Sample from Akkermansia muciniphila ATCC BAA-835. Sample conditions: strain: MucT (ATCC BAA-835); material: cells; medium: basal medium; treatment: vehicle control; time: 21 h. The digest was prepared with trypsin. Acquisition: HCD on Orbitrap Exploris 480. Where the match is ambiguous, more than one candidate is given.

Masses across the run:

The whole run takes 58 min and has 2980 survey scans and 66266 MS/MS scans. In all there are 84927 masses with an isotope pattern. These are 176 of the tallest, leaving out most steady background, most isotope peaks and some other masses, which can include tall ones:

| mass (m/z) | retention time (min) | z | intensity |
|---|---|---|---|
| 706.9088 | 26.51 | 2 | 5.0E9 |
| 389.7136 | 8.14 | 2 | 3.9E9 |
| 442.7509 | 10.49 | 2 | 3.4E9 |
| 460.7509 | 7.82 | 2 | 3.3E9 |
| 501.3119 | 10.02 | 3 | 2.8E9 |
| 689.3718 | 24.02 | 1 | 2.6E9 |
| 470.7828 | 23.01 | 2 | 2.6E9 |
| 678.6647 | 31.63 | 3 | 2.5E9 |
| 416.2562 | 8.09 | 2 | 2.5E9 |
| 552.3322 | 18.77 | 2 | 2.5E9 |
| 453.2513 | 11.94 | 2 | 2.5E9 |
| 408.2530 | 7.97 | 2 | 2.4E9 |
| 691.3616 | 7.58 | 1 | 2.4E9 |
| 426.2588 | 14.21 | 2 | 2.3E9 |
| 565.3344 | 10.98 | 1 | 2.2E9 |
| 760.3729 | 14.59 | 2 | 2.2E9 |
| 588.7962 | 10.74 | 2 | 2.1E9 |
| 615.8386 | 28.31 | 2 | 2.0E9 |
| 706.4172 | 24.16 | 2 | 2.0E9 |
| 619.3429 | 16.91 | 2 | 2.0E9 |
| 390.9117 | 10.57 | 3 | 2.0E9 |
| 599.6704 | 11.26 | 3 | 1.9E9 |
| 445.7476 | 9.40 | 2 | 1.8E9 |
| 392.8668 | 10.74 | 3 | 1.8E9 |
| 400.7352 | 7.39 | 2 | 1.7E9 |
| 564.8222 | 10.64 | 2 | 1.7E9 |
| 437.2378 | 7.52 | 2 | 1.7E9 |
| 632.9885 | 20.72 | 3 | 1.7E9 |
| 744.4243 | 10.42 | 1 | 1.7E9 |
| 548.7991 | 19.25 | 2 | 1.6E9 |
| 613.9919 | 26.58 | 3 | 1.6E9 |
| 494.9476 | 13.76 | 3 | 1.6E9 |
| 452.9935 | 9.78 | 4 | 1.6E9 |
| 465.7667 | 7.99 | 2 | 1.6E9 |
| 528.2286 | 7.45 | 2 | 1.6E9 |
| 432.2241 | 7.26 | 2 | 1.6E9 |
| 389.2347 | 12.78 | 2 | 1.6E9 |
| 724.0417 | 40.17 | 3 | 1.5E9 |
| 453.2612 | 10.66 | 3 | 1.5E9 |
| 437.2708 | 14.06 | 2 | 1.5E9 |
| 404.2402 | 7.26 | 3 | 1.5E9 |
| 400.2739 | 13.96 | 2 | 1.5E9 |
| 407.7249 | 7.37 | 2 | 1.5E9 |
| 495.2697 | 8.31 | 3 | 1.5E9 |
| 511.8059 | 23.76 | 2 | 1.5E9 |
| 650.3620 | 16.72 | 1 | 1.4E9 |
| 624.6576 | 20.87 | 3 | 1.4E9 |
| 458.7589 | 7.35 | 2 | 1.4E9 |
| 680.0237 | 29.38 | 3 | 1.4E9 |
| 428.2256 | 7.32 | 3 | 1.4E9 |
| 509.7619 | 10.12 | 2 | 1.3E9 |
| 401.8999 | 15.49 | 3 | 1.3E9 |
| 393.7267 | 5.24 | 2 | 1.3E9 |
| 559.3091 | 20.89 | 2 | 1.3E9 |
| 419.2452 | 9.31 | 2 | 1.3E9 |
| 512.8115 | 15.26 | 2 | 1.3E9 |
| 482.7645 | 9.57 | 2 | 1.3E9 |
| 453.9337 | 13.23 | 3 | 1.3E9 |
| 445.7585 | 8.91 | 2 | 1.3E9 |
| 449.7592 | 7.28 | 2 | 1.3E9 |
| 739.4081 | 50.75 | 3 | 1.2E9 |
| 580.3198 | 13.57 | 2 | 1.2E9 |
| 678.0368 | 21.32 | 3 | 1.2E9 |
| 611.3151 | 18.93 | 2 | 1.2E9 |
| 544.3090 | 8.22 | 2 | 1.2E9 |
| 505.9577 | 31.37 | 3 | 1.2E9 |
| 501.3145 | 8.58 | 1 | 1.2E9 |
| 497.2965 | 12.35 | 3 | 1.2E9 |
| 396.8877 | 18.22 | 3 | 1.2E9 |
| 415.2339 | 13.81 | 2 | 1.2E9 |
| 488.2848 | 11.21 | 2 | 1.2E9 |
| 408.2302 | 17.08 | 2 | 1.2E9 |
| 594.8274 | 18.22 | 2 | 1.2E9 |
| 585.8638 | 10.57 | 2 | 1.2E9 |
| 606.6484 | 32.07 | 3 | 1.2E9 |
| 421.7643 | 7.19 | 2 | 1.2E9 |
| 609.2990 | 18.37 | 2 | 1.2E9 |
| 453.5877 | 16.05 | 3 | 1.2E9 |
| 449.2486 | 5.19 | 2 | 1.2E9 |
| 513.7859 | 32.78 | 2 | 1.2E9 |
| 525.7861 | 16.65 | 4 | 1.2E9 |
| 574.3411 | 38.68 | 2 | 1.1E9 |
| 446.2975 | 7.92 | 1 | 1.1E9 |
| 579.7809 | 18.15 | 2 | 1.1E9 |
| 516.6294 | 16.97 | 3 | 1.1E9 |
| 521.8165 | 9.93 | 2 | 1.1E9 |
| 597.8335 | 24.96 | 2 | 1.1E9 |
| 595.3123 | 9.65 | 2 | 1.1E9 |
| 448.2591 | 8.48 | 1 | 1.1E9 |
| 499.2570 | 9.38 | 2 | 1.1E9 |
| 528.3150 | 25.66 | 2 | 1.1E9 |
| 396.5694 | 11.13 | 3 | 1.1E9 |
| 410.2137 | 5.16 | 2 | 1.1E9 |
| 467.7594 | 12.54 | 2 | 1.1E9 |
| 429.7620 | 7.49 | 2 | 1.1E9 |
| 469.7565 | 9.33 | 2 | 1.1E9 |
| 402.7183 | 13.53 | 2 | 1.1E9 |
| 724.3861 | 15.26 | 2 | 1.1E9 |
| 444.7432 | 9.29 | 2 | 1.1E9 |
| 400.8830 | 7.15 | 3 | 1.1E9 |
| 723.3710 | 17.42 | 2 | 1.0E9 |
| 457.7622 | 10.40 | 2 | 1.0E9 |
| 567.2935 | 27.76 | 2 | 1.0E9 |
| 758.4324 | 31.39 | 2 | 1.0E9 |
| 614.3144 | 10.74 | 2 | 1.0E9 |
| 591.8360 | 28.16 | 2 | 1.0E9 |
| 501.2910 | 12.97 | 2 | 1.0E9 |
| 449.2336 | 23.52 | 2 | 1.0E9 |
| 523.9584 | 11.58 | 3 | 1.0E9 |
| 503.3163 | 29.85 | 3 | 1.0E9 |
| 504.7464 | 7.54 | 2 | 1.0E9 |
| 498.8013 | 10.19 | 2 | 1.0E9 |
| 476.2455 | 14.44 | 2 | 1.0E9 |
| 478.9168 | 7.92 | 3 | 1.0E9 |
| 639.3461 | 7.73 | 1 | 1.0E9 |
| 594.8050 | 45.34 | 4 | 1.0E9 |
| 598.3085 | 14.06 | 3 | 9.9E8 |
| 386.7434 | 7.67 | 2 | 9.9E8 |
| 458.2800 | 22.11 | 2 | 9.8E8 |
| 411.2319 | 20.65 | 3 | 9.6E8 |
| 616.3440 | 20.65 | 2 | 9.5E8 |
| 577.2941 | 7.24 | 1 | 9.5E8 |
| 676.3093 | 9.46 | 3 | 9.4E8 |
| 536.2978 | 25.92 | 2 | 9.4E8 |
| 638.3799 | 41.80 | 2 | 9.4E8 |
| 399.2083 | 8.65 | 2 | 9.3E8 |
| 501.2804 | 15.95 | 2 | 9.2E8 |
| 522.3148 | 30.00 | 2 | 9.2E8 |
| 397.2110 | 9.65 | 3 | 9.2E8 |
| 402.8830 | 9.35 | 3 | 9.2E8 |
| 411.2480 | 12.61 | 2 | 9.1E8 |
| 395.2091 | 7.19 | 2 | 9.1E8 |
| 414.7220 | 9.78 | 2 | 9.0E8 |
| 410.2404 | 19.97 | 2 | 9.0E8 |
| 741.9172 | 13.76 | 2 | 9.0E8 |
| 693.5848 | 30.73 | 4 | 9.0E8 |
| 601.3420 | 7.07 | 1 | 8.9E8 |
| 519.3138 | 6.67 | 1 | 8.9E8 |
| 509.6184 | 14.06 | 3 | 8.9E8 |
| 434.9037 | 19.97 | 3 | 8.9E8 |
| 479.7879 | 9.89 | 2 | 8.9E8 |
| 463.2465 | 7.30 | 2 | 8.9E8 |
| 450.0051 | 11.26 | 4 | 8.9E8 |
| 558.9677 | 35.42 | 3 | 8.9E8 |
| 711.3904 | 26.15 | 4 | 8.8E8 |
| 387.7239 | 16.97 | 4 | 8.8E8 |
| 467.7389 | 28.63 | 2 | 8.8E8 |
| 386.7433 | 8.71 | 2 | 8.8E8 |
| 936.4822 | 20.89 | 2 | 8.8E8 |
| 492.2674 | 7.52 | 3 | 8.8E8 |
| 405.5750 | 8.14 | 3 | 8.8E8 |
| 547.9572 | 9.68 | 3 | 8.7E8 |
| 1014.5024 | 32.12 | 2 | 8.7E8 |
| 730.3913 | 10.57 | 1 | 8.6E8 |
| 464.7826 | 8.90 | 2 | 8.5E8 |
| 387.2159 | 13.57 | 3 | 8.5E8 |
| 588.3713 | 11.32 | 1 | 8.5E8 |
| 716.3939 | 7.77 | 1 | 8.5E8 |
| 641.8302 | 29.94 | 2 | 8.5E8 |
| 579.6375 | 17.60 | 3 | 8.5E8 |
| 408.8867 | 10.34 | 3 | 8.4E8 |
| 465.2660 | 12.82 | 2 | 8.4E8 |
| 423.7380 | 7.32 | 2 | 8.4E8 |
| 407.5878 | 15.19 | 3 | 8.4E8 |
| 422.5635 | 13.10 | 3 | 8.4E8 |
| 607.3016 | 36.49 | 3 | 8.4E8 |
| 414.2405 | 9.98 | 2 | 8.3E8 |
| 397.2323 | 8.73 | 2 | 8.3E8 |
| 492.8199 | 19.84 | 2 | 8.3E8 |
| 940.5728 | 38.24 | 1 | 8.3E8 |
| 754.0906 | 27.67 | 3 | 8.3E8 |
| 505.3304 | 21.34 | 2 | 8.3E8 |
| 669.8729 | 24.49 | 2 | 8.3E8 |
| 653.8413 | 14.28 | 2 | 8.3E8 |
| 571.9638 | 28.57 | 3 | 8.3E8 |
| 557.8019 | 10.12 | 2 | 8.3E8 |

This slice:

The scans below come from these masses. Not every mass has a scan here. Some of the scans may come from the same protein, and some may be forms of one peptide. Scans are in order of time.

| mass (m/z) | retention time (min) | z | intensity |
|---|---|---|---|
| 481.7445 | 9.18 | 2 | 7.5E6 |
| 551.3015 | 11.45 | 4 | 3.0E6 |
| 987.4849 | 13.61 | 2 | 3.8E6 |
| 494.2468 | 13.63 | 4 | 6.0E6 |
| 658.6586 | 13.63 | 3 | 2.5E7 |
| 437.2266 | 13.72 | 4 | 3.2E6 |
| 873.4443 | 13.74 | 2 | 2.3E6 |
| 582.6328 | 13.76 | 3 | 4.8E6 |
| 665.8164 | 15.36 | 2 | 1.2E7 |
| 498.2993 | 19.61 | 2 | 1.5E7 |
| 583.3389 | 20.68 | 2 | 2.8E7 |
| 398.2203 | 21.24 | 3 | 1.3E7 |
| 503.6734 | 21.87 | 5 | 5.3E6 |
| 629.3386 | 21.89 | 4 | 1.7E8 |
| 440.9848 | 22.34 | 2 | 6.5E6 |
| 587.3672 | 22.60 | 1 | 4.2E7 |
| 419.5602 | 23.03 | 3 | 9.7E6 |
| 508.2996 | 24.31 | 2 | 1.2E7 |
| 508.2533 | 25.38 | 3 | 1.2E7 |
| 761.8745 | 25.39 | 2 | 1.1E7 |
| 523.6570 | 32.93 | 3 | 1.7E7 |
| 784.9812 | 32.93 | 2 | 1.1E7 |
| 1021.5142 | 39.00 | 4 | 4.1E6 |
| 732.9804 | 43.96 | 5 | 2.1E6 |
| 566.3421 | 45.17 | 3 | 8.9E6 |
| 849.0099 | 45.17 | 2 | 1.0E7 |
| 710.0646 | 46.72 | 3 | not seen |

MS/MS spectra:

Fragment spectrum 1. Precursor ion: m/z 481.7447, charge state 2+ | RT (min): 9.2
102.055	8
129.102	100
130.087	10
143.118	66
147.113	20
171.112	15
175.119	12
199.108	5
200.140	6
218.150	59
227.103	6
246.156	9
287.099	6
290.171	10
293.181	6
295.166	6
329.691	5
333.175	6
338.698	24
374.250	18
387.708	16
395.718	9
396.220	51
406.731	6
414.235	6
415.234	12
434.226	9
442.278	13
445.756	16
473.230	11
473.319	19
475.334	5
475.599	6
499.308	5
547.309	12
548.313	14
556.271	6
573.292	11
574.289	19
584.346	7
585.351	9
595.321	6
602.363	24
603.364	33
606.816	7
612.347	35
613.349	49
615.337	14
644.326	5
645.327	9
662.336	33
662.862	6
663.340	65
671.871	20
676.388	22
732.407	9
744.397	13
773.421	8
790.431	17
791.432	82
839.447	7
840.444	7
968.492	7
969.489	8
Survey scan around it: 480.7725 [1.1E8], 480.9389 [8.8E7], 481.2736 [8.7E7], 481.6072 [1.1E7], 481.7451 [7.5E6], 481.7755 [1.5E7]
Peptide: NGDPHGLPR (confidence 0.90)
Annotation: y1 = 175.12 | b3 = 287.10 | y5++ = 290.17 | y6++ = 338.70 | y4 = 442.28 | precursor-NH3++ = 473.23 | y6 = 676.39

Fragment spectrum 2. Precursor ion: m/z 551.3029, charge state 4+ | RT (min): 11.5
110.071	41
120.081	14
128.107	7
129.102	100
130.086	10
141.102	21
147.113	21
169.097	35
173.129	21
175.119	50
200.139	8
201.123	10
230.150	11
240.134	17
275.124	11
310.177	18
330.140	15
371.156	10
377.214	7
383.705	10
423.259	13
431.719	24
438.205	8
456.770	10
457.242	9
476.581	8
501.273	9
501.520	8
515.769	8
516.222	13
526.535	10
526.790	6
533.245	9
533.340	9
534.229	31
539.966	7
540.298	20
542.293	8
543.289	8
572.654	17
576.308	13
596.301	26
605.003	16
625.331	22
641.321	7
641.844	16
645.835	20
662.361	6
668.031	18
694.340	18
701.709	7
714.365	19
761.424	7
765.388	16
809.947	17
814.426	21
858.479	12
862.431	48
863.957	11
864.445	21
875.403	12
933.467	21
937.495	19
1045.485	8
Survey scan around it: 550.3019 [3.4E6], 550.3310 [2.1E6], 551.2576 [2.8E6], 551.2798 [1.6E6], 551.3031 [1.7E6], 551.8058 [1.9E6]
Peptide: VTKFVTVHVTGGRTEDEAKK (confidence 0.99)
Annotation: H immonium = 110.07 | F immonium = 120.08 | y1-H2O = 129.10 | y1-NH3 = 130.09 | y1 = 147.11 | a2 = 173.13 | b2 = 201.12 | b8++ = 456.77 | y13+++ = 476.58 | y18++++ = 501.27 | y18++++ M+1 = 501.52 | y19++++ = 526.54 | y19++++ M+1 = 526.79 | y15+++ = 543.29 | y16+++ = 576.31 | y11++ = 596.30 | y17+++ = 625.33 | y12++ = 645.84 | y18+++ = 668.03 | y19+++ = 701.71 | y13++ = 714.37 | y15++ = 814.43 | y16++ = 863.96 | y17++ = 937.50

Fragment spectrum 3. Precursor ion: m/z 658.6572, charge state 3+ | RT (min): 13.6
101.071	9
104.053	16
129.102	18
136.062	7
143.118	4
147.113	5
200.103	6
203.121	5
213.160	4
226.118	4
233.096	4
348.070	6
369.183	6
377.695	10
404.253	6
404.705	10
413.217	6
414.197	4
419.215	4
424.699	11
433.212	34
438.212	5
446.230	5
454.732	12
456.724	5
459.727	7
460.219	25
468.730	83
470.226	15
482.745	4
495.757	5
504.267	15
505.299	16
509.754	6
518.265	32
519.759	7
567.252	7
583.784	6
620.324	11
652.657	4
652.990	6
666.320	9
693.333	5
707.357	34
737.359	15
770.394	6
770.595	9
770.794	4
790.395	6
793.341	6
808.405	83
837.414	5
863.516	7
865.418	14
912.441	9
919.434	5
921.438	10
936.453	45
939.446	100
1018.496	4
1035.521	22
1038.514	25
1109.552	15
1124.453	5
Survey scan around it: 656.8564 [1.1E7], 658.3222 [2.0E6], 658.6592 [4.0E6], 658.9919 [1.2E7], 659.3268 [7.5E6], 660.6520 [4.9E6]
Peptide: DKGHEVAQAVMTSDTKEK (confidence 0.99)
Annotation: Q immonium = 101.07 | M immonium = 104.05 | y1-H2O = 129.10 | y1 = 147.11 | int(AQ) = 200.10 | b2-H2O = 226.12 | int(MT) = 233.10 | b7++ = 369.18 | y3 = 404.25 | y7++ = 404.71 | b8-NH3++ = 424.70 | b8++ = 433.21 | b4 = 438.21 | b9-H2O++ = 459.73 | b9-NH3++ = 460.22 | b9++ = 468.73 | y8++ = 470.23 | y4 = 505.30 | b10-NH3++ = 509.75 | b10++ = 518.27 | y9++ = 519.76 | b5 = 567.25 | b11++ = 583.78 | y5 = 620.32 | precursor-H2O+++ = 652.66 | precursor-H2O+++ M+1 = 652.99 | b6 = 666.32 | y6 = 707.36 | b7 = 737.36 | y7-H2O = 790.40 | y7 = 808.41 | y15++ = 837.41 | b8 = 865.42 | b9-NH3 = 919.43 | y8-H2O = 921.44 | b9 = 936.45 | y8 = 939.45 | b10-NH3 = 1018.50 | b10 = 1035.52 | y9 = 1038.51 | y10 = 1109.55

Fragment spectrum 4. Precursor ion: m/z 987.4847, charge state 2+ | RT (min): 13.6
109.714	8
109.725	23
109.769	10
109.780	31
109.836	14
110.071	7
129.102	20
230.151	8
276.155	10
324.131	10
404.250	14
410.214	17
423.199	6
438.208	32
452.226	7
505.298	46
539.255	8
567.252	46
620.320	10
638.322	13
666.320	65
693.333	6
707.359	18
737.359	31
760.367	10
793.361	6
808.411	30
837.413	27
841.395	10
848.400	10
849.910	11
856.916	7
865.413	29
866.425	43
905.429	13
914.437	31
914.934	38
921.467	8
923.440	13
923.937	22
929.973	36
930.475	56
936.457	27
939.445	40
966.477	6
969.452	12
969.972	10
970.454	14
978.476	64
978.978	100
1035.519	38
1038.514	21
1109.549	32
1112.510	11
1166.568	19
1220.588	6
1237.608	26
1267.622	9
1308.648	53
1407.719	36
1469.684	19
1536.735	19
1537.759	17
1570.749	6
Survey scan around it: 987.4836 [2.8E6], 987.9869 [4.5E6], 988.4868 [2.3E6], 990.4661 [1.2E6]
The same neutral mass as scan 3, at another charge and at about the same time. The peaks in common include scan 3's y4, y5, y6, y7, y8, y9, y10 and y15++.
Peptide: DKGHEVAQAVMTSDTKEK (confidence 0.99)
Annotation: H immonium = 110.07 | y1-H2O = 129.10 | int(TK) = 230.15 | y2 = 276.16 | int(GHE) = 324.13 | y3 = 404.25 | a4 = 410.21 | int(GHEV) = 423.20 | b4 = 438.21 | int(KGHE) = 452.23 | y4 = 505.30 | a5 = 539.26 | b5 = 567.25 | y5 = 620.32 | a6 = 638.32 | b6 = 666.32 | y6 = 707.36 | b7 = 737.36 | y14-NH3++ = 760.37 | y7 = 808.41 | y15++ = 837.41 | b16-NH3++ = 841.40 | b8-NH3 = 848.40 | b16++ = 849.91 | y16-H2O++ = 856.92 | b8 = 865.41 | b17-H2O++ = 905.43 | b17++ = 914.44 | b17++ M+1 = 914.93 | y17-NH3++ = 921.47 | y17++ = 929.97 | y17++ M+1 = 930.48 | b9 = 936.46 | y8 = 939.45 | precursor-H2O++ = 978.48 | precursor-NH3++ = 978.98 | b10 = 1035.52 | y9 = 1038.51 | y10 = 1109.55 | b11 = 1166.57 | y11-NH3 = 1220.59 | y11 = 1237.61 | b12 = 1267.62 | y12 = 1308.65 | y13 = 1407.72 | b14 = 1469.68

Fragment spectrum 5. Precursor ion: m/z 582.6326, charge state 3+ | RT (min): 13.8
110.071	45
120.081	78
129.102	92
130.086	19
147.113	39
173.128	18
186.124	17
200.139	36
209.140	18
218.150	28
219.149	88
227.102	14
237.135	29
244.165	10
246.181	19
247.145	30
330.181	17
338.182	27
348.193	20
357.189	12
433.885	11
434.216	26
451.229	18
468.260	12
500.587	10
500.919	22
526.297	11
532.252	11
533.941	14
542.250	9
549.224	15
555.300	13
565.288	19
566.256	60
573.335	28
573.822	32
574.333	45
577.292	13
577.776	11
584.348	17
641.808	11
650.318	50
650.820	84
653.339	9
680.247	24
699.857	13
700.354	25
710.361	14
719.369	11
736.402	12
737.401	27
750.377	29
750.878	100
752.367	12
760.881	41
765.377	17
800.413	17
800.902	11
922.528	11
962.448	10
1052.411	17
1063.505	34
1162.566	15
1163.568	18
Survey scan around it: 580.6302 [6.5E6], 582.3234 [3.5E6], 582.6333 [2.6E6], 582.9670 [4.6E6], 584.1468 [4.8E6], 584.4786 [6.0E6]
Peptide: FVTVHVTGGRTEDEAK (confidence 0.99)
Annotation: H immonium = 110.07 | F immonium = 120.08 | y1-H2O = 129.10 | y1-NH3 = 130.09 | y1 = 147.11 | y2-H2O = 200.14 | y2 = 218.15 | a2 = 219.15 | b2 = 247.15 | b3-H2O = 330.18 | int(TVH) = 338.18 | b3 = 348.19 | y14+++ = 500.59 | y10++ = 532.25 | y12-NH3++ = 641.81 | y12++ = 650.32 | y13++ = 699.86 | b13++ = 700.35 | y14++ = 750.38 | y9 = 962.45 | y10 = 1063.51 | y11 = 1162.57 | y11 M+1 = 1163.57

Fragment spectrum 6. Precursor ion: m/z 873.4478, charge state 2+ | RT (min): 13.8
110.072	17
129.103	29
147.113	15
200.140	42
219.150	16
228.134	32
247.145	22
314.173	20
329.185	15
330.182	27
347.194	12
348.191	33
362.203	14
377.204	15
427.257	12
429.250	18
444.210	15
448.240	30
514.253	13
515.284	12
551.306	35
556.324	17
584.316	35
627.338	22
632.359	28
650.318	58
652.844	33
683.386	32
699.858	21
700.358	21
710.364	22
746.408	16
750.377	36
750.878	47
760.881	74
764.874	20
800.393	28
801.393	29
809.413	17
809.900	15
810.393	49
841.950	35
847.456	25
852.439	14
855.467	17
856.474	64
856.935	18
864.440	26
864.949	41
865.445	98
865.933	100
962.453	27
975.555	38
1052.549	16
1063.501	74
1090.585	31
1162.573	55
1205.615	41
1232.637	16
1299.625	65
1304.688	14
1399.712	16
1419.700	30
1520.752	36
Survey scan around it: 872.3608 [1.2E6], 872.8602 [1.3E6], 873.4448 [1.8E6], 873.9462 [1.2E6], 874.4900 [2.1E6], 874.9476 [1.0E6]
The same neutral mass as scan 5, in a different charge state and at about the same time. Shared peaks include that scan's b13++, y1, y9, y10, y11, y12++, y13++ and y14++.
Peptide: FVTVHVTGGRTEDEAK (confidence 0.99)
Annotation: H immonium = 110.07 | y1-H2O = 129.10 | y1 = 147.11 | y2-H2O = 200.14 | a2 = 219.15 | b2 = 247.15 | y3-H2O = 329.19 | b3-H2O = 330.18 | y3 = 347.19 | b3 = 348.19 | b4-H2O = 429.25 | y4-H2O = 444.21 | a5 = 556.32 | b5 = 584.32 | y12++ = 650.32 | b6 = 683.39 | y13++ = 699.86 | b13++ = 700.36 | y14++ = 750.38 | y14++ M+1 = 750.88 | b14++ = 764.87 | b15++ = 800.39 | precursor-H2O++ = 864.44 | y9 = 962.45 | y10 = 1063.50 | y11 = 1162.57 | y12 = 1299.63 | b13 = 1399.71

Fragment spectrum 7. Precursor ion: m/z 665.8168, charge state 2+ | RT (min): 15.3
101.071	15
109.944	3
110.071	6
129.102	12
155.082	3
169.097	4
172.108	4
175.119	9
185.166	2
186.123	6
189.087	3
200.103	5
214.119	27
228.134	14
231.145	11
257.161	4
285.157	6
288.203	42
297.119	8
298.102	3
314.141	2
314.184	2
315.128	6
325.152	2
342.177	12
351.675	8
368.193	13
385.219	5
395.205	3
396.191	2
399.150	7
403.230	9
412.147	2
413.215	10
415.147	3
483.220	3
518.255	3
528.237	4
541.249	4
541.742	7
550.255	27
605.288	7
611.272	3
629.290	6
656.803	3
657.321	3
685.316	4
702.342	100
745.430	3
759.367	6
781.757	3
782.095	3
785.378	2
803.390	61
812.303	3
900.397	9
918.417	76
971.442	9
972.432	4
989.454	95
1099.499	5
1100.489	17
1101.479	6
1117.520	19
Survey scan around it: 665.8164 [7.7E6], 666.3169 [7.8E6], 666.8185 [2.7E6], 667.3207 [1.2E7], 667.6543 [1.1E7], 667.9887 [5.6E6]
Peptide: GGVQADTPSDDLR (confidence 0.99)
Annotation: Q immonium = 101.07 | int(QA-CO) = 172.11 | y1 = 175.12 | a3 = 186.12 | int(QA) = 200.10 | b3 = 214.12 | int(VQ) = 228.13 | int(GVQ) = 285.16 | y2 = 288.20 | a4 = 314.18 | int(QAD) = 315.13 | b4-NH3 = 325.15 | b4 = 342.18 | y6++ = 351.68 | y3-H2O = 385.22 | b5-H2O = 395.21 | b5-NH3 = 396.19 | y3 = 403.23 | b5 = 413.22 | int(PSDD) = 415.15 | y4 = 518.26 | b6 = 528.24 | y10-H2O++ = 550.26 | y5 = 605.29 | b7-H2O = 611.27 | b7 = 629.29 | y6-NH3 = 685.32 | y6 = 702.34 | y7-H2O = 785.38 | y7 = 803.39 | y8 = 918.42 | y9-H2O = 971.44 | y9-NH3 = 972.43 | y9 = 989.45 | y10-H2O = 1099.50 | y10-NH3 = 1100.49 | y10 = 1117.52

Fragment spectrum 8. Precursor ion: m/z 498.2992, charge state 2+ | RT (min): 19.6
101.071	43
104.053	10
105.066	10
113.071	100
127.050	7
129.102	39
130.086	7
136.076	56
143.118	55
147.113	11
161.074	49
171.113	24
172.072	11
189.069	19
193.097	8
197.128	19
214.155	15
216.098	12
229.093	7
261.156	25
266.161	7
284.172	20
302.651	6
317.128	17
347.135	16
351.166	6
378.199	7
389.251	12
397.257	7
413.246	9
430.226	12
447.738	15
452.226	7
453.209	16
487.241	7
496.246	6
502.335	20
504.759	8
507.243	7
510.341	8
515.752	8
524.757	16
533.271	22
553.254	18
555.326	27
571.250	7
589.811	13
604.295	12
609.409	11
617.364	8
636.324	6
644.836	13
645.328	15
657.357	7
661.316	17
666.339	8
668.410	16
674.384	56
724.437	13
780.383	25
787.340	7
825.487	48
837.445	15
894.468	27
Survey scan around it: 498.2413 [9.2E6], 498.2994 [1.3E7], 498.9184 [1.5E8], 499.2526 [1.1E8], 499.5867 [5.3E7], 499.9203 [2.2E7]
Peptide: AVTDVLIHK (confidence 0.99)
Annotation: y1-H2O = 129.10 | y1-NH3 = 130.09 | a2 = 143.12 | y1 = 147.11 | b2 = 171.11 | y2-H2O = 266.16 | y2 = 284.17 | y3 = 397.26 | y7++ = 413.25 | y4 = 510.34 | y5 = 609.41 | y6 = 724.44 | y7 = 825.49
Likely also present: GMQLGNGYGDLKNK, 3+, precursor 498.92. Ions: b2 = 189.07 | y2 = 261.16 | b3 = 317.13 | y3 = 389.25 | y4 = 502.34 | y5 = 617.36 | y6 = 674.38 | y7 = 837.45 | y8 = 894.47

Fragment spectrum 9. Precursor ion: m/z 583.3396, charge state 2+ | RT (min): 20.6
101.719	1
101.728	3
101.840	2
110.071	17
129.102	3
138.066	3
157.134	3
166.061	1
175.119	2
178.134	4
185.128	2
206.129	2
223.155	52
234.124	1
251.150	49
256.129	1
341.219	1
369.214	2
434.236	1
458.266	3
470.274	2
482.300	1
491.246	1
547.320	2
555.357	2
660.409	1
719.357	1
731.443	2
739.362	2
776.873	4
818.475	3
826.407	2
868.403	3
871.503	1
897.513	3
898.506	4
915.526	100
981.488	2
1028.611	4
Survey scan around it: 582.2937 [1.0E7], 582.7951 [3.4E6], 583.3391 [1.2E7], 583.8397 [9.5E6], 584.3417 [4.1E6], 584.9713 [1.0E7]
Peptide: HLPSAILSTAR (confidence 0.99)
Annotation: H immonium = 110.07 | int(AI-CO) = 157.13 | y1 = 175.12 | int(AI) = 185.13 | a2 = 223.16 | b2 = 251.15 | int(PSA) = 256.13 | int(LPSA) = 369.21 | y4 = 434.24 | y9++ = 458.27 | int(PSAIL) = 482.30 | y5 = 547.32 | y6 = 660.41 | y7 = 731.44 | y8 = 818.48 | y9-H2O = 897.51 | y9-NH3 = 898.51 | y9 = 915.53 | y10 = 1028.61

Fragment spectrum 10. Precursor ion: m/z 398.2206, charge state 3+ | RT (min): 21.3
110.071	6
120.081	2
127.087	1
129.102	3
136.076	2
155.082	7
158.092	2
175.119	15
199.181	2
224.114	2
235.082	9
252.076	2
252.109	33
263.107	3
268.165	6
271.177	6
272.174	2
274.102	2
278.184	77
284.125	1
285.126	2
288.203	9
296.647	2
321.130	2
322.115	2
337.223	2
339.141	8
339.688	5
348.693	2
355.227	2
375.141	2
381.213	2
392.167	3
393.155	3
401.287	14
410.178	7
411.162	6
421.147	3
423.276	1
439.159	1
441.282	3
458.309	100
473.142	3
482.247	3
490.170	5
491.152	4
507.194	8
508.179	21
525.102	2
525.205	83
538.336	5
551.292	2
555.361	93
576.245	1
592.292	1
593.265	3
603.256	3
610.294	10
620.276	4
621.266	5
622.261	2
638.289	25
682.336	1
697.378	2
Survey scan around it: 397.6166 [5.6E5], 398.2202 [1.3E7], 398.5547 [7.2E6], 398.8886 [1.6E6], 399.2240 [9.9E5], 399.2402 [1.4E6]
Peptide: NHSADLPGIIR (confidence 0.99)
Annotation: H immonium = 110.07 | int(PG-CO) = 127.09 | int(PG) = 155.08 | y1-NH3 = 158.09 | y1 = 175.12 | a2 = 224.11 | b2-NH3 = 235.08 | b2 = 252.11 | b5++ = 263.11 | int(LPG) = 268.17 | y2-NH3 = 271.18 | int(SAD) = 274.10 | y5++ = 278.18 | y2 = 288.20 | b3-H2O = 321.13 | b3-NH3 = 322.12 | b3 = 339.14 | b4-H2O = 392.17 | b4-NH3 = 393.16 | y3 = 401.29 | b4 = 410.18 | int(HSAD) = 411.16 | y4-NH3 = 441.28 | y4 = 458.31 | b5-H2O = 507.19 | b5-NH3 = 508.18 | b5 = 525.21 | y5-NH3 = 538.34 | y5 = 555.36 | a6 = 610.29 | b6-H2O = 620.28 | b6-NH3 = 621.27 | b6 = 638.29

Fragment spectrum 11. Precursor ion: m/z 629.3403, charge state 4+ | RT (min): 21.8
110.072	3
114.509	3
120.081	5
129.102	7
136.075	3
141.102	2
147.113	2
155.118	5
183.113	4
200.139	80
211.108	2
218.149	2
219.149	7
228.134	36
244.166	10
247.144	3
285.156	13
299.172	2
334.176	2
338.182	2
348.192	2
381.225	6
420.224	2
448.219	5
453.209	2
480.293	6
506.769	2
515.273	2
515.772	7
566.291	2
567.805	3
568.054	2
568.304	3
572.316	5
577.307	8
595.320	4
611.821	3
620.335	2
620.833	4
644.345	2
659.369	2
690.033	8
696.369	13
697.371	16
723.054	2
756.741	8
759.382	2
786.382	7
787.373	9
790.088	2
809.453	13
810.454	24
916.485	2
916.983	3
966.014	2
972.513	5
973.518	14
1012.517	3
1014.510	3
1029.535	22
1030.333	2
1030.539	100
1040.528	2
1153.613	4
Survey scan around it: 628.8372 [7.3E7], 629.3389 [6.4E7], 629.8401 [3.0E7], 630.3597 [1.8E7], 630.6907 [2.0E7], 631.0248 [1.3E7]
Relative to scan 6, this peptide measures about 768.45 Da heavier. The peaks in common include scan 6's b2, b3 and y1.
Peptide: FVTVHVTGGRTEDEAKKAAEAVAK (confidence 0.90)
Annotation: H immonium = 110.07 | F immonium = 120.08 | y1-H2O = 129.10 | y1 = 147.11 | y2-H2O = 200.14 | y2 = 218.15 | a2 = 219.15 | b2 = 247.14 | b3 = 348.19 | y22++++ = 567.81 | y22++++ M+1 = 568.05 | y22++++ M+2 = 568.30 | y19+++ = 644.35 | y7 = 659.37 | y20+++ = 690.03 | y21+++ = 723.05 | y22+++ = 756.74 | b23+++ = 790.09 | y18++ = 916.49 | y18++ M+1 = 916.98 | y19++ = 966.01

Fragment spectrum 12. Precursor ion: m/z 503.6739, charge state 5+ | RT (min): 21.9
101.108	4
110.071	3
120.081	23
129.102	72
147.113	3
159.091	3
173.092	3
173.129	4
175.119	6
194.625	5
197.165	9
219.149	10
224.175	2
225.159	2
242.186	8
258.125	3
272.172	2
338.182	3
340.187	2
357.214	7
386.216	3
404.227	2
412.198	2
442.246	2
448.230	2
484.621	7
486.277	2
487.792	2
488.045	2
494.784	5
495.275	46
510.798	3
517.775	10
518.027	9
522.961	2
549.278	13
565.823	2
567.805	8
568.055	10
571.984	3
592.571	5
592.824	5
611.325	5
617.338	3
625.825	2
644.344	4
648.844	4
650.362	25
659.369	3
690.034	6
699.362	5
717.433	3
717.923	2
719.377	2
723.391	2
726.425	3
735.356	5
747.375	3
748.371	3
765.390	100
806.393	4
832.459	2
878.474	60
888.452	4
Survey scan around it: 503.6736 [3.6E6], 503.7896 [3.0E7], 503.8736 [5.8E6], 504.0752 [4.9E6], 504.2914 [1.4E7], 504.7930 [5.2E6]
Same neutral mass as scan 11, at another charge and at about the same time. Shared peaks include scan 11's y1, y7, y19+++ and y20+++.
Peptide: FVTVHVTGGRTEDEAKKAAEAVAK (confidence 0.60)
Annotation: K immonium = 101.11 | H immonium = 110.07 | F immonium = 120.08 | y1-H2O = 129.10 | y1 = 147.11 | a2 = 219.15 | y18+++ = 611.33 | y19+++ = 644.34 | y7 = 659.37 | y20+++ = 690.03
Likely also present: KIDFSQIR, 2+, precursor 503.79. Ions: y1 = 175.12 | b2 = 242.19 | b3 = 357.21 | y5 = 650.36 | b6 = 719.38 | y6 = 765.39 | b7 = 832.46 | y7 = 878.47

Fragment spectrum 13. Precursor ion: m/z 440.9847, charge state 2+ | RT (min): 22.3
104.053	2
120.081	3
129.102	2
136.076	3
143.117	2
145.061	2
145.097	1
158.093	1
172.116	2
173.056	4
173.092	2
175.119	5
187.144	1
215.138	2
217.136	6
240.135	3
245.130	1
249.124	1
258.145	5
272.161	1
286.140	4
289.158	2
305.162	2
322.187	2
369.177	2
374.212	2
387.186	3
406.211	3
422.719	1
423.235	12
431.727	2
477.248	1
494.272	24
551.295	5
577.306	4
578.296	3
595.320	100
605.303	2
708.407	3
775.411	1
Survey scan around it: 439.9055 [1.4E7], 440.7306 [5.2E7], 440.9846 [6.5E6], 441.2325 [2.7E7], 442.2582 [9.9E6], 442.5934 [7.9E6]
Peptide: no reliable match
A peptide near this m/z would explain some peaks: DGITATFR, 2+, precursor 440.73. Ions: b2 = 173.06 | y1 = 175.12 | b3 = 286.14 | y2 = 322.19 | b4 = 387.19 | y3 = 423.24 | y4 = 494.27 | y5 = 595.32 | y6 = 708.41

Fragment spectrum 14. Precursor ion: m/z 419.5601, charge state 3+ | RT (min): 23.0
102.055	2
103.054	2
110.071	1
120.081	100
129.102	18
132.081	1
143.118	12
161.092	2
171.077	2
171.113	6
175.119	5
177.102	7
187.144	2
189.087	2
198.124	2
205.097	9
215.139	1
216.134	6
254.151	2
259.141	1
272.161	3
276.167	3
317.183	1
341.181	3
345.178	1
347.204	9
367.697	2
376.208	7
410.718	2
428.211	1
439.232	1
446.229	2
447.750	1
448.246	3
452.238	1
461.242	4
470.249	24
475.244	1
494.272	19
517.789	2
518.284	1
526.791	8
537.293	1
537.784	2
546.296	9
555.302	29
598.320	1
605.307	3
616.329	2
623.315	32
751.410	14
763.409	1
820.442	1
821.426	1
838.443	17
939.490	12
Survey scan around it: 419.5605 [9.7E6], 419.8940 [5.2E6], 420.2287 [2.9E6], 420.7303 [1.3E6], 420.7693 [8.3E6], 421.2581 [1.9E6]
Peptide: FGLTSKEFATR (confidence 0.99)
Annotation: E immonium = 102.06 | F immonium = 120.08 | int(GL-CO) = 143.12 | int(TS-CO) = 161.09 | int(TS-H2O) = 171.08 | int(GL) = 171.11 | y1 = 175.12 | a2 = 177.10 | int(LT-CO) = 187.14 | int(TS) = 189.09 | int(SK-H2O) = 198.12 | b2 = 205.10 | int(LT) = 215.14 | int(SK) = 216.13 | int(GLT-H2O) = 254.15 | y2-NH3 = 259.14 | int(GLT) = 272.16 | y2 = 276.17 | int(TSK) = 317.18 | int(SKE) = 345.18 | y3 = 347.20 | y6-NH3++ = 367.70 | y6++ = 376.21 | y7-H2O++ = 410.72 | y8-H2O++ = 461.24 | y8++ = 470.25 | y4 = 494.27 | y9-H2O++ = 517.79 | y9++ = 526.79 | y10-H2O++ = 546.30 | y10++ = 555.30 | y5-H2O = 605.31 | y5 = 623.32 | y6 = 751.41 | y7 = 838.44 | y8 = 939.49

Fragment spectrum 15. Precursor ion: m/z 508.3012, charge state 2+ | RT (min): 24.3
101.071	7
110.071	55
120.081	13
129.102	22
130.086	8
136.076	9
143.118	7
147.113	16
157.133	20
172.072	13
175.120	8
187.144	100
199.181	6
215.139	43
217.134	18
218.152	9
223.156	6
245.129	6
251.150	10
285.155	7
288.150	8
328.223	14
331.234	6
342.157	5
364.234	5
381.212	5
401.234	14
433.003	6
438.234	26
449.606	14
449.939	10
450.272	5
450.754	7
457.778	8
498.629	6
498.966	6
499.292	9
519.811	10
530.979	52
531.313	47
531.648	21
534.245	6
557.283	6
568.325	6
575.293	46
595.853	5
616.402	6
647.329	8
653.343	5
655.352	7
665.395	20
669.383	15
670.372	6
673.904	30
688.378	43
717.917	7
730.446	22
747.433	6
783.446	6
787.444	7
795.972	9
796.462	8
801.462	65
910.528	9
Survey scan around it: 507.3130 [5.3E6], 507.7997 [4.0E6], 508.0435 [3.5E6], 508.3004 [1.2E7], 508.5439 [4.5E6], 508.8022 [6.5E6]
Peptide: TLLLHGFSK (confidence 0.99)
Annotation: H immonium = 110.07 | F immonium = 120.08 | y1-H2O = 129.10 | y1-NH3 = 130.09 | y1 = 147.11 | a2 = 187.14 | b2 = 215.14 | int(LH-CO) = 223.16 | int(LH) = 251.15 | y5++ = 288.15 | b3 = 328.22 | int(HGF) = 342.16 | int(LLH) = 364.23 | y3 = 381.21 | y7++ = 401.23 | y4 = 438.23 | y8++ = 457.78 | precursor-H2O++ = 499.29 | y5-H2O = 557.28 | y5 = 575.29 | y6-H2O = 670.37 | y6 = 688.38 | y7-H2O = 783.45 | y7 = 801.46

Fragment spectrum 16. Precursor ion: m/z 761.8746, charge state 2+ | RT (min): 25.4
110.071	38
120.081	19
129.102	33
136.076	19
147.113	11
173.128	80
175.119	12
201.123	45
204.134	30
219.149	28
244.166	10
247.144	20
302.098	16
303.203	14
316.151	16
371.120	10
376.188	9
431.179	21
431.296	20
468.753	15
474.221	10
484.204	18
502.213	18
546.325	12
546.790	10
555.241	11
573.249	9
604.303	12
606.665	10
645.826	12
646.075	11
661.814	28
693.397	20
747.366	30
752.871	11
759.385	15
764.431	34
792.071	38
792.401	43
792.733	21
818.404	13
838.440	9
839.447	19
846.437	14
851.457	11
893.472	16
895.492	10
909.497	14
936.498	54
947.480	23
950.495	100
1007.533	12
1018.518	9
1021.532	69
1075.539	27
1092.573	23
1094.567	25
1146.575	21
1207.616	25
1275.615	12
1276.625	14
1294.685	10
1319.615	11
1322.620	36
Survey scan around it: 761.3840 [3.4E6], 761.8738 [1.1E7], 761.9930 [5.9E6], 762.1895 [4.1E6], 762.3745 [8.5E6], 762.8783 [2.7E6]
Peptide: SLDDAAGEAFDKVGK (confidence 0.99)
Annotation: F immonium = 120.08 | y1-H2O = 129.10 | y1 = 147.11 | a2 = 173.13 | b2 = 201.12 | y2 = 204.13 | int(DDA) = 302.10 | y3 = 303.20 | b3 = 316.15 | b4 = 431.18 | y4 = 431.30 | a5 = 474.22 | b5-H2O = 484.20 | b5 = 502.21 | y5 = 546.33 | y11++ = 546.79 | b6-H2O = 555.24 | b6 = 573.25 | y12++ = 604.30 | y13++ = 661.81 | y6 = 693.40 | precursor-H2O++ = 752.87 | y7 = 764.43 | y8 = 893.47 | y9 = 950.50 | y10 = 1021.53 | y11-NH3 = 1075.54 | y11 = 1092.57 | b13 = 1319.62 | y13 = 1322.62
Likely also present: VPSVSRPDRPRPAFPSAPSGAEDHSLSAPPLRPMPE, 5+, precursor 761.79. Ions: b8 = 838.44 | y7 = 839.45 | y8 = 936.50 | y9 = 1007.53 | y10 = 1094.57 | y12 = 1294.69

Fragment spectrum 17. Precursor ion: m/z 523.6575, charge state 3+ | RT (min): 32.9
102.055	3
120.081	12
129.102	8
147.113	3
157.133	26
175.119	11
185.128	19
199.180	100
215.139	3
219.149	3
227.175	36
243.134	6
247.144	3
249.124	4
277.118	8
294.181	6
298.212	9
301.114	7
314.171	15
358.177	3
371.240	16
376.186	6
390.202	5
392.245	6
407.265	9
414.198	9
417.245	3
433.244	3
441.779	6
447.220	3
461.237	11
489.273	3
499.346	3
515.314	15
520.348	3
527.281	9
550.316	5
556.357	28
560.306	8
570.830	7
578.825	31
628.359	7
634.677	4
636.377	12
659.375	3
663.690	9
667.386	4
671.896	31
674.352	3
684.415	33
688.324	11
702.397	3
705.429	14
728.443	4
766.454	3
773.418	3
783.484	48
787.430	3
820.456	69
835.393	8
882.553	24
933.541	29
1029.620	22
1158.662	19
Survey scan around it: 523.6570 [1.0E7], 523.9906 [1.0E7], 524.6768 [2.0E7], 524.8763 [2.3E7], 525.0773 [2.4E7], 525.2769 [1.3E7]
Peptide: IIAIEFVVQGKPVR (confidence 0.99)
Annotation: E immonium = 102.06 | F immonium = 120.08 | int(IA-CO) = 157.13 | y1 = 175.12 | int(IA) = 185.13 | a2 = 199.18 | int(IE-CO) = 215.14 | int(FV-CO) = 219.15 | b2 = 227.18 | int(IE) = 243.13 | int(FV) = 247.14 | int(EF-CO) = 249.12 | int(EF) = 277.12 | b3 = 298.21 | int(AIE) = 314.17 | int(EFV-H2O) = 358.18 | y3 = 371.24 | int(EFV) = 376.19 | int(IEF) = 390.20 | y7++ = 392.25 | y8++ = 441.78 | int(AIEF) = 461.24 | int(IEFV) = 489.27 | y9++ = 515.31 | y5 = 556.36 | y10-H2O++ = 570.83 | y11++ = 636.38 | y6-NH3 = 667.39 | y12++ = 671.90 | y6 = 684.42 | y13++ = 728.44 | y7-NH3 = 766.45 | y7 = 783.48 | y8 = 882.55 | y9 = 1029.62 | y10 = 1158.66
Likely also present: ILDGQILFK, 2+, precursor 523.82. Ions: y1 = 147.11 | y2 = 294.18 | y3 = 407.27 | y4 = 520.35 | b5 = 527.28 | y6 = 705.43 | y7 = 820.46 | y8 = 933.54

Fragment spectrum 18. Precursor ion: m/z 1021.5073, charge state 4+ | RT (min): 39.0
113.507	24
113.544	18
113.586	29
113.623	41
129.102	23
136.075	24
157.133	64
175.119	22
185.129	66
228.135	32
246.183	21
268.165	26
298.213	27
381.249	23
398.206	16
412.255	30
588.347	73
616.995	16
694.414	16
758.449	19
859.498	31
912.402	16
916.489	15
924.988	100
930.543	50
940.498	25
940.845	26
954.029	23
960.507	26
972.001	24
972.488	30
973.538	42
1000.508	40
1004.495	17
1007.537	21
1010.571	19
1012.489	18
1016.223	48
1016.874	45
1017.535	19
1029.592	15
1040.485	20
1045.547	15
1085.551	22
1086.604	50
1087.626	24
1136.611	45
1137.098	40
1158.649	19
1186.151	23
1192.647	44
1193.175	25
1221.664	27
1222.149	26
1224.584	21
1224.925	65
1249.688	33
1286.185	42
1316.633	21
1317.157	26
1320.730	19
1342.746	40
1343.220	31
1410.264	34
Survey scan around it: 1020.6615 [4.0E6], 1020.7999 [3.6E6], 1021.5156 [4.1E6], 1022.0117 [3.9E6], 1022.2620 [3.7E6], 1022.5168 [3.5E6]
Peptide: AILNPGDEVLYHEPCYVSYAPSVNMAYGVATAVPTSKR (confidence 0.90)
Annotation: Y immonium = 136.08 | a2 = 157.13 | y1 = 175.12 | b2 = 185.13 | int(GVA) = 228.14 | int(AVP) = 268.17 | b3 = 298.21 | int(PSVN) = 398.21 | b4 = 412.26 | y5 = 588.35 | y18+++ = 617.00 | y7 = 758.45 | y8 = 859.50 | y18++ = 924.99 | y9 = 930.54 | y19++ = 960.51 | y21++ = 1085.55 | y34+++ = 1224.58 | y34+++ M+1 = 1224.93 | y12 = 1249.69 | b24++ = 1316.63 | y13 = 1320.73

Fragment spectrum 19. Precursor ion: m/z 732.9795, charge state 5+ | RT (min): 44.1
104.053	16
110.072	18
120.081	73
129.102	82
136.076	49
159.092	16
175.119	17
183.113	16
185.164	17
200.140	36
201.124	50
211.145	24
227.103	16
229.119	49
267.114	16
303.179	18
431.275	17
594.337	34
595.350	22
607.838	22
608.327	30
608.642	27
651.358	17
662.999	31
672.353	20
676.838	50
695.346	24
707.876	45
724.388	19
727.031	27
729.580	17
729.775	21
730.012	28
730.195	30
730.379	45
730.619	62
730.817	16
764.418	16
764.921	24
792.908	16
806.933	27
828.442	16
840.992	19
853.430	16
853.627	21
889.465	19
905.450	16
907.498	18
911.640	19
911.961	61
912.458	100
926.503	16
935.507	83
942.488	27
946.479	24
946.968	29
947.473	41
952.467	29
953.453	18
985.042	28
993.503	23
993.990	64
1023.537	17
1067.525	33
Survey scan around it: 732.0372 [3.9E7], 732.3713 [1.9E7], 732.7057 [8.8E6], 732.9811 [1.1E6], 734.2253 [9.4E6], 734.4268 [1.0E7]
Peptide: RLLPDADNYAIRADIADCFLAEHEAALVYKGAR (confidence 0.90)
Annotation: H immonium = 110.07 | F immonium = 120.08 | Y immonium = 136.08 | y1 = 175.12 | y3 = 303.18 | y4 = 431.28 | y5 = 594.34 | b5 = 595.35 | y11++ = 607.84 | b18+++ = 663.00 | y12++ = 672.35 | y13++ = 707.88 | precursor-NH3^5 = 729.58 | precursor-NH3^5 M+1 = 729.78 | y14++ = 764.42 | y14++ M+1 = 764.92 | b14++ = 792.91 | y16++ = 889.47 | b17++ = 942.49 | y17++ = 946.97 | y17++ M+1 = 947.47 | b26+++ = 952.47 | b18++ = 993.99 | b19++ = 1067.53

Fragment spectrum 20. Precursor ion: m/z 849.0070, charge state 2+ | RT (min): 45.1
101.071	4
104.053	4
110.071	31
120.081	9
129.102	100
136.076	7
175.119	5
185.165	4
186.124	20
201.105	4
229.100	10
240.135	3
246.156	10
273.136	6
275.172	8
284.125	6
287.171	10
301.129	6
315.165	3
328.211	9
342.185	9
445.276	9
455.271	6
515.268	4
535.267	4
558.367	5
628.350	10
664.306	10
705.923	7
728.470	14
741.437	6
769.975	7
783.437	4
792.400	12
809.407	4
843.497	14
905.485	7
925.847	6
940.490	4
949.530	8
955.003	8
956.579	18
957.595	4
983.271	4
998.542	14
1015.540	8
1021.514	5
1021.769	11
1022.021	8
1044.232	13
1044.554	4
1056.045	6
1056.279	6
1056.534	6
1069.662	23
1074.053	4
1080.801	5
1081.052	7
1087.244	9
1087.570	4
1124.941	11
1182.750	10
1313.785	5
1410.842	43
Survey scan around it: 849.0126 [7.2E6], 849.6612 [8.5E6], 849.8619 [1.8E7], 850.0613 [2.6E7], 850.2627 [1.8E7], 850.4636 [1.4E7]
Peptide: TGKPMILLDGLLGIGAK (confidence 0.99)
Annotation: M immonium = 104.05 | y1-H2O = 129.10 | y3 = 275.17 | b3 = 287.17 | int(PMI) = 342.19 | y5 = 445.28 | int(PMIL) = 455.27 | b5 = 515.27 | y6 = 558.37 | b6 = 628.35 | y14++ = 705.92 | y8 = 728.47 | b7 = 741.44 | y15++ = 769.98 | y9 = 843.50 | y10 = 956.58 | y11 = 1069.66 | y12 = 1182.75 | y13 = 1313.79 | y14 = 1410.84

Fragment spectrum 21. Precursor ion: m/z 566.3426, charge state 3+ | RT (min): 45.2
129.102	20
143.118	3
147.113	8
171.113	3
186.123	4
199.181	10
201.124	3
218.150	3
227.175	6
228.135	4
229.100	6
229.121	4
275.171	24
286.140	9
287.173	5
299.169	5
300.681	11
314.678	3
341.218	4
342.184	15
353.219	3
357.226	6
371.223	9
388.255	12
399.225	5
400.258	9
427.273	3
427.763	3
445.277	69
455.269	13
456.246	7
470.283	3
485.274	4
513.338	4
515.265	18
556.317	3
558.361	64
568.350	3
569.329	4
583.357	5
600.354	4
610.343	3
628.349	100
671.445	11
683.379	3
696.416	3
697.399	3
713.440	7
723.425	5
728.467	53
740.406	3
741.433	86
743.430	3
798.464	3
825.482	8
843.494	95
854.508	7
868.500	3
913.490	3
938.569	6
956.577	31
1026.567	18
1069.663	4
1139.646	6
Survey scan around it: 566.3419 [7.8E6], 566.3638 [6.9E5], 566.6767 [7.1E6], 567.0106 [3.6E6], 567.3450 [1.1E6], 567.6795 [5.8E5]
Same neutral mass as scan 20, at another charge and at about the same time. The peaks in common include that scan's b7, y3, y5, y6, y8, y9, y10 and y11.
Peptide: TGKPMILLDGLLGIGAK (confidence 0.99)
Annotation: y1-H2O = 129.10 | int(GL-CO) = 143.12 | y1 = 147.11 | int(GL) = 171.11 | int(GK) = 186.12 | int(IL-CO) = 199.18 | y2-NH3 = 201.12 | y2 = 218.15 | int(IL) = 227.18 | int(GIG) = 228.14 | int(PM) = 229.10 | int(LD) = 229.12 | y3 = 275.17 | int(LDG) = 286.14 | b3 = 287.17 | int(GIGA) = 299.17 | b6++ = 314.68 | int(GLLG) = 341.22 | int(PMI) = 342.18 | b7++ = 371.22 | y4 = 388.26 | int(LLDG) = 399.23 | b8++ = 427.76 | y5 = 445.28 | int(PMIL) = 455.27 | y10-NH3++ = 470.28 | b9++ = 485.27 | b5 = 515.27 | y6 = 558.36 | int(PMILL) = 568.35 | y12-NH3++ = 583.36 | a6 = 600.35 | b6-H2O = 610.34 | b6 = 628.35 | y7 = 671.45 | int(PMILLD) = 683.38 | a7 = 713.44 | b7-H2O = 723.43 | y8 = 728.47 | b7 = 741.43 | y9-H2O = 825.48 | y9 = 843.49 | y10-H2O = 938.57 | y10 = 956.58 | b10 = 1026.57 | y11 = 1069.66 | b11 = 1139.65

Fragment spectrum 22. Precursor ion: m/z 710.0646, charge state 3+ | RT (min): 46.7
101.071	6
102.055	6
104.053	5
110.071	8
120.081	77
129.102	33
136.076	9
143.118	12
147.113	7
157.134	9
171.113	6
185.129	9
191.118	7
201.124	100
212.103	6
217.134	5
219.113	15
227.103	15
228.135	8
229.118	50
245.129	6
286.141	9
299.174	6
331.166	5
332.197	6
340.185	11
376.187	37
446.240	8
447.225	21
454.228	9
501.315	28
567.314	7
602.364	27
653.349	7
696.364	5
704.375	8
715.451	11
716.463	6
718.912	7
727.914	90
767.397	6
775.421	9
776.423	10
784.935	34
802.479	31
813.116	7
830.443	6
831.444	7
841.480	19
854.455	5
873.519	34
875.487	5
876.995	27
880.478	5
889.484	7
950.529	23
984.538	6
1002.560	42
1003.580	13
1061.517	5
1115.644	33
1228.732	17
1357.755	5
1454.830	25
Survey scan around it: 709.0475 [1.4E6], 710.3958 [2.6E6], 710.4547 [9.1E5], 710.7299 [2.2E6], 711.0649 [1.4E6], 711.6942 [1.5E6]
Peptide: DLFALNPELLEASITPRTK (confidence 0.99)
Annotation: E immonium = 102.06 | F immonium = 120.08 | y1-H2O = 129.10 | y1 = 147.11 | int(AL-CO) = 157.13 | int(AL) = 185.13 | int(FA-CO) = 191.12 | a2 = 201.12 | int(NP) = 212.10 | int(FA) = 219.11 | int(PE) = 227.10 | int(LN) = 228.14 | b2 = 229.12 | int(ALN) = 299.17 | int(LFA) = 332.20 | int(PEL) = 340.19 | b3 = 376.19 | int(FALN) = 446.24 | b4 = 447.23 | int(LNPE) = 454.23 | y4 = 501.32 | y5 = 602.36 | int(PELLEA) = 653.35 | y6 = 715.45 | y13-H2O++ = 718.91 | y13++ = 727.91 | y14-NH3++ = 776.42 | y14++ = 784.94 | y7 = 802.48 | y15++ = 841.48 | y8 = 873.52 | y16++ = 877.00 | y17++ = 950.53 | y9-H2O = 984.54 | y9 = 1002.56 | y10 = 1115.64 | y11 = 1228.73 | y13 = 1454.83

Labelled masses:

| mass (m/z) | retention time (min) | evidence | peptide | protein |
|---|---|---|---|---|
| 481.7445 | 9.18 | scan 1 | NGDPHGLPR | tsaD |
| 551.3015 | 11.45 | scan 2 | VTKFVTVHVTGGRTEDEAKK | argJ |
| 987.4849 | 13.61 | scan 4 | DKGHEVAQAVMTSDTKEK | argJ |
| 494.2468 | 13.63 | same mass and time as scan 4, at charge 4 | DKGHEVAQAVMTSDTKEK | argJ |
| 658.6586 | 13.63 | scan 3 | DKGHEVAQAVMTSDTKEK | argJ |
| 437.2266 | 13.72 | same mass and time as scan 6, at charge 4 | FVTVHVTGGRTEDEAK | argJ |
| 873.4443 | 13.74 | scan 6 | FVTVHVTGGRTEDEAK | argJ |
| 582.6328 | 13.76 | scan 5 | FVTVHVTGGRTEDEAK | argJ |
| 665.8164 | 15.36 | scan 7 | GGVQADTPSDDLR | argJ |
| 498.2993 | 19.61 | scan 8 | AVTDVLIHK | tsaD |
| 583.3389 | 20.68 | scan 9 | HLPSAILSTAR | nnrD |
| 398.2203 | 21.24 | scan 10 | NHSADLPGIIR | tsaD |
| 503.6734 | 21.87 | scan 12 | FVTVHVTGGRTEDEAKKAAEAVAK (uncertain) | argJ, if the peptide is right |
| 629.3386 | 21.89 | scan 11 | FVTVHVTGGRTEDEAKKAAEAVAK | argJ |
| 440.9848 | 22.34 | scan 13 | unlabelled | - |
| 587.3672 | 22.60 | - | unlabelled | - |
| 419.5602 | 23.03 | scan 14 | FGLTSKEFATR | Aminotransferase (B2UMN3) |
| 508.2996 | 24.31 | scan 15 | TLLLHGFSK | Aminotransferase (B2UMN3) |
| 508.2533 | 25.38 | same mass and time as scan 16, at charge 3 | SLDDAAGEAFDKVGK | tsaD |
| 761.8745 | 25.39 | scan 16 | SLDDAAGEAFDKVGK | tsaD |
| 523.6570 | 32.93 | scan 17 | IIAIEFVVQGKPVR | argJ |
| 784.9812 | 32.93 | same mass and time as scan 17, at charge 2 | IIAIEFVVQGKPVR | argJ |
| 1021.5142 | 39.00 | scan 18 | AILNPGDEVLYHEPCYVSYAPSVNMAYGVATAVPTSKR | Aminotransferase (B2UMN3) |
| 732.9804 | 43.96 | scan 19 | RLLPDADNYAIRADIADCFLAEHEAALVYKGAR | nnrD |
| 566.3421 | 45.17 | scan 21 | TGKPMILLDGLLGIGAK | nnrD |
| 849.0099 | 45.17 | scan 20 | TGKPMILLDGLLGIGAK | nnrD |
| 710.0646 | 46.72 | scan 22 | DLFALNPELLEASITPRTK | Aminotransferase (B2UMN3) |

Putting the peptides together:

- Scans 1, 8, 10 and 16: 4 peptides of tRNA N6-adenosine threonylcarbamoyltransferase (tsaD, B2UQZ0). These scans cover residues 59-69, 166-180, 237-245 and 258-266 of its 360 residues.
- Scans 2, 3, 4, 5, 6, 7, 11 and 17: 6 peptides of Arginine biosynthesis bifunctional protein ArgJ (argJ, B2UKZ7). These scans cover residues 146-177, 280-306 and 352-364 of its 417 residues. Scan 12 may belong here too.
- Scans 9, 19, 20 and 21: 3 peptides of ADP-dependent (S)-NAD(P)H-hydrate dehydratase (nnrD, B2URH2). These scans cover residues 112-128, 371-403 and 483-493 of its 496 residues.
- Scans 14, 15, 18 and 22: 4 peptides of Aminotransferase (Amuc_1771, B2UMN3). These scans cover residues 112-168, 231-239 and 332-342 of its 391 residues.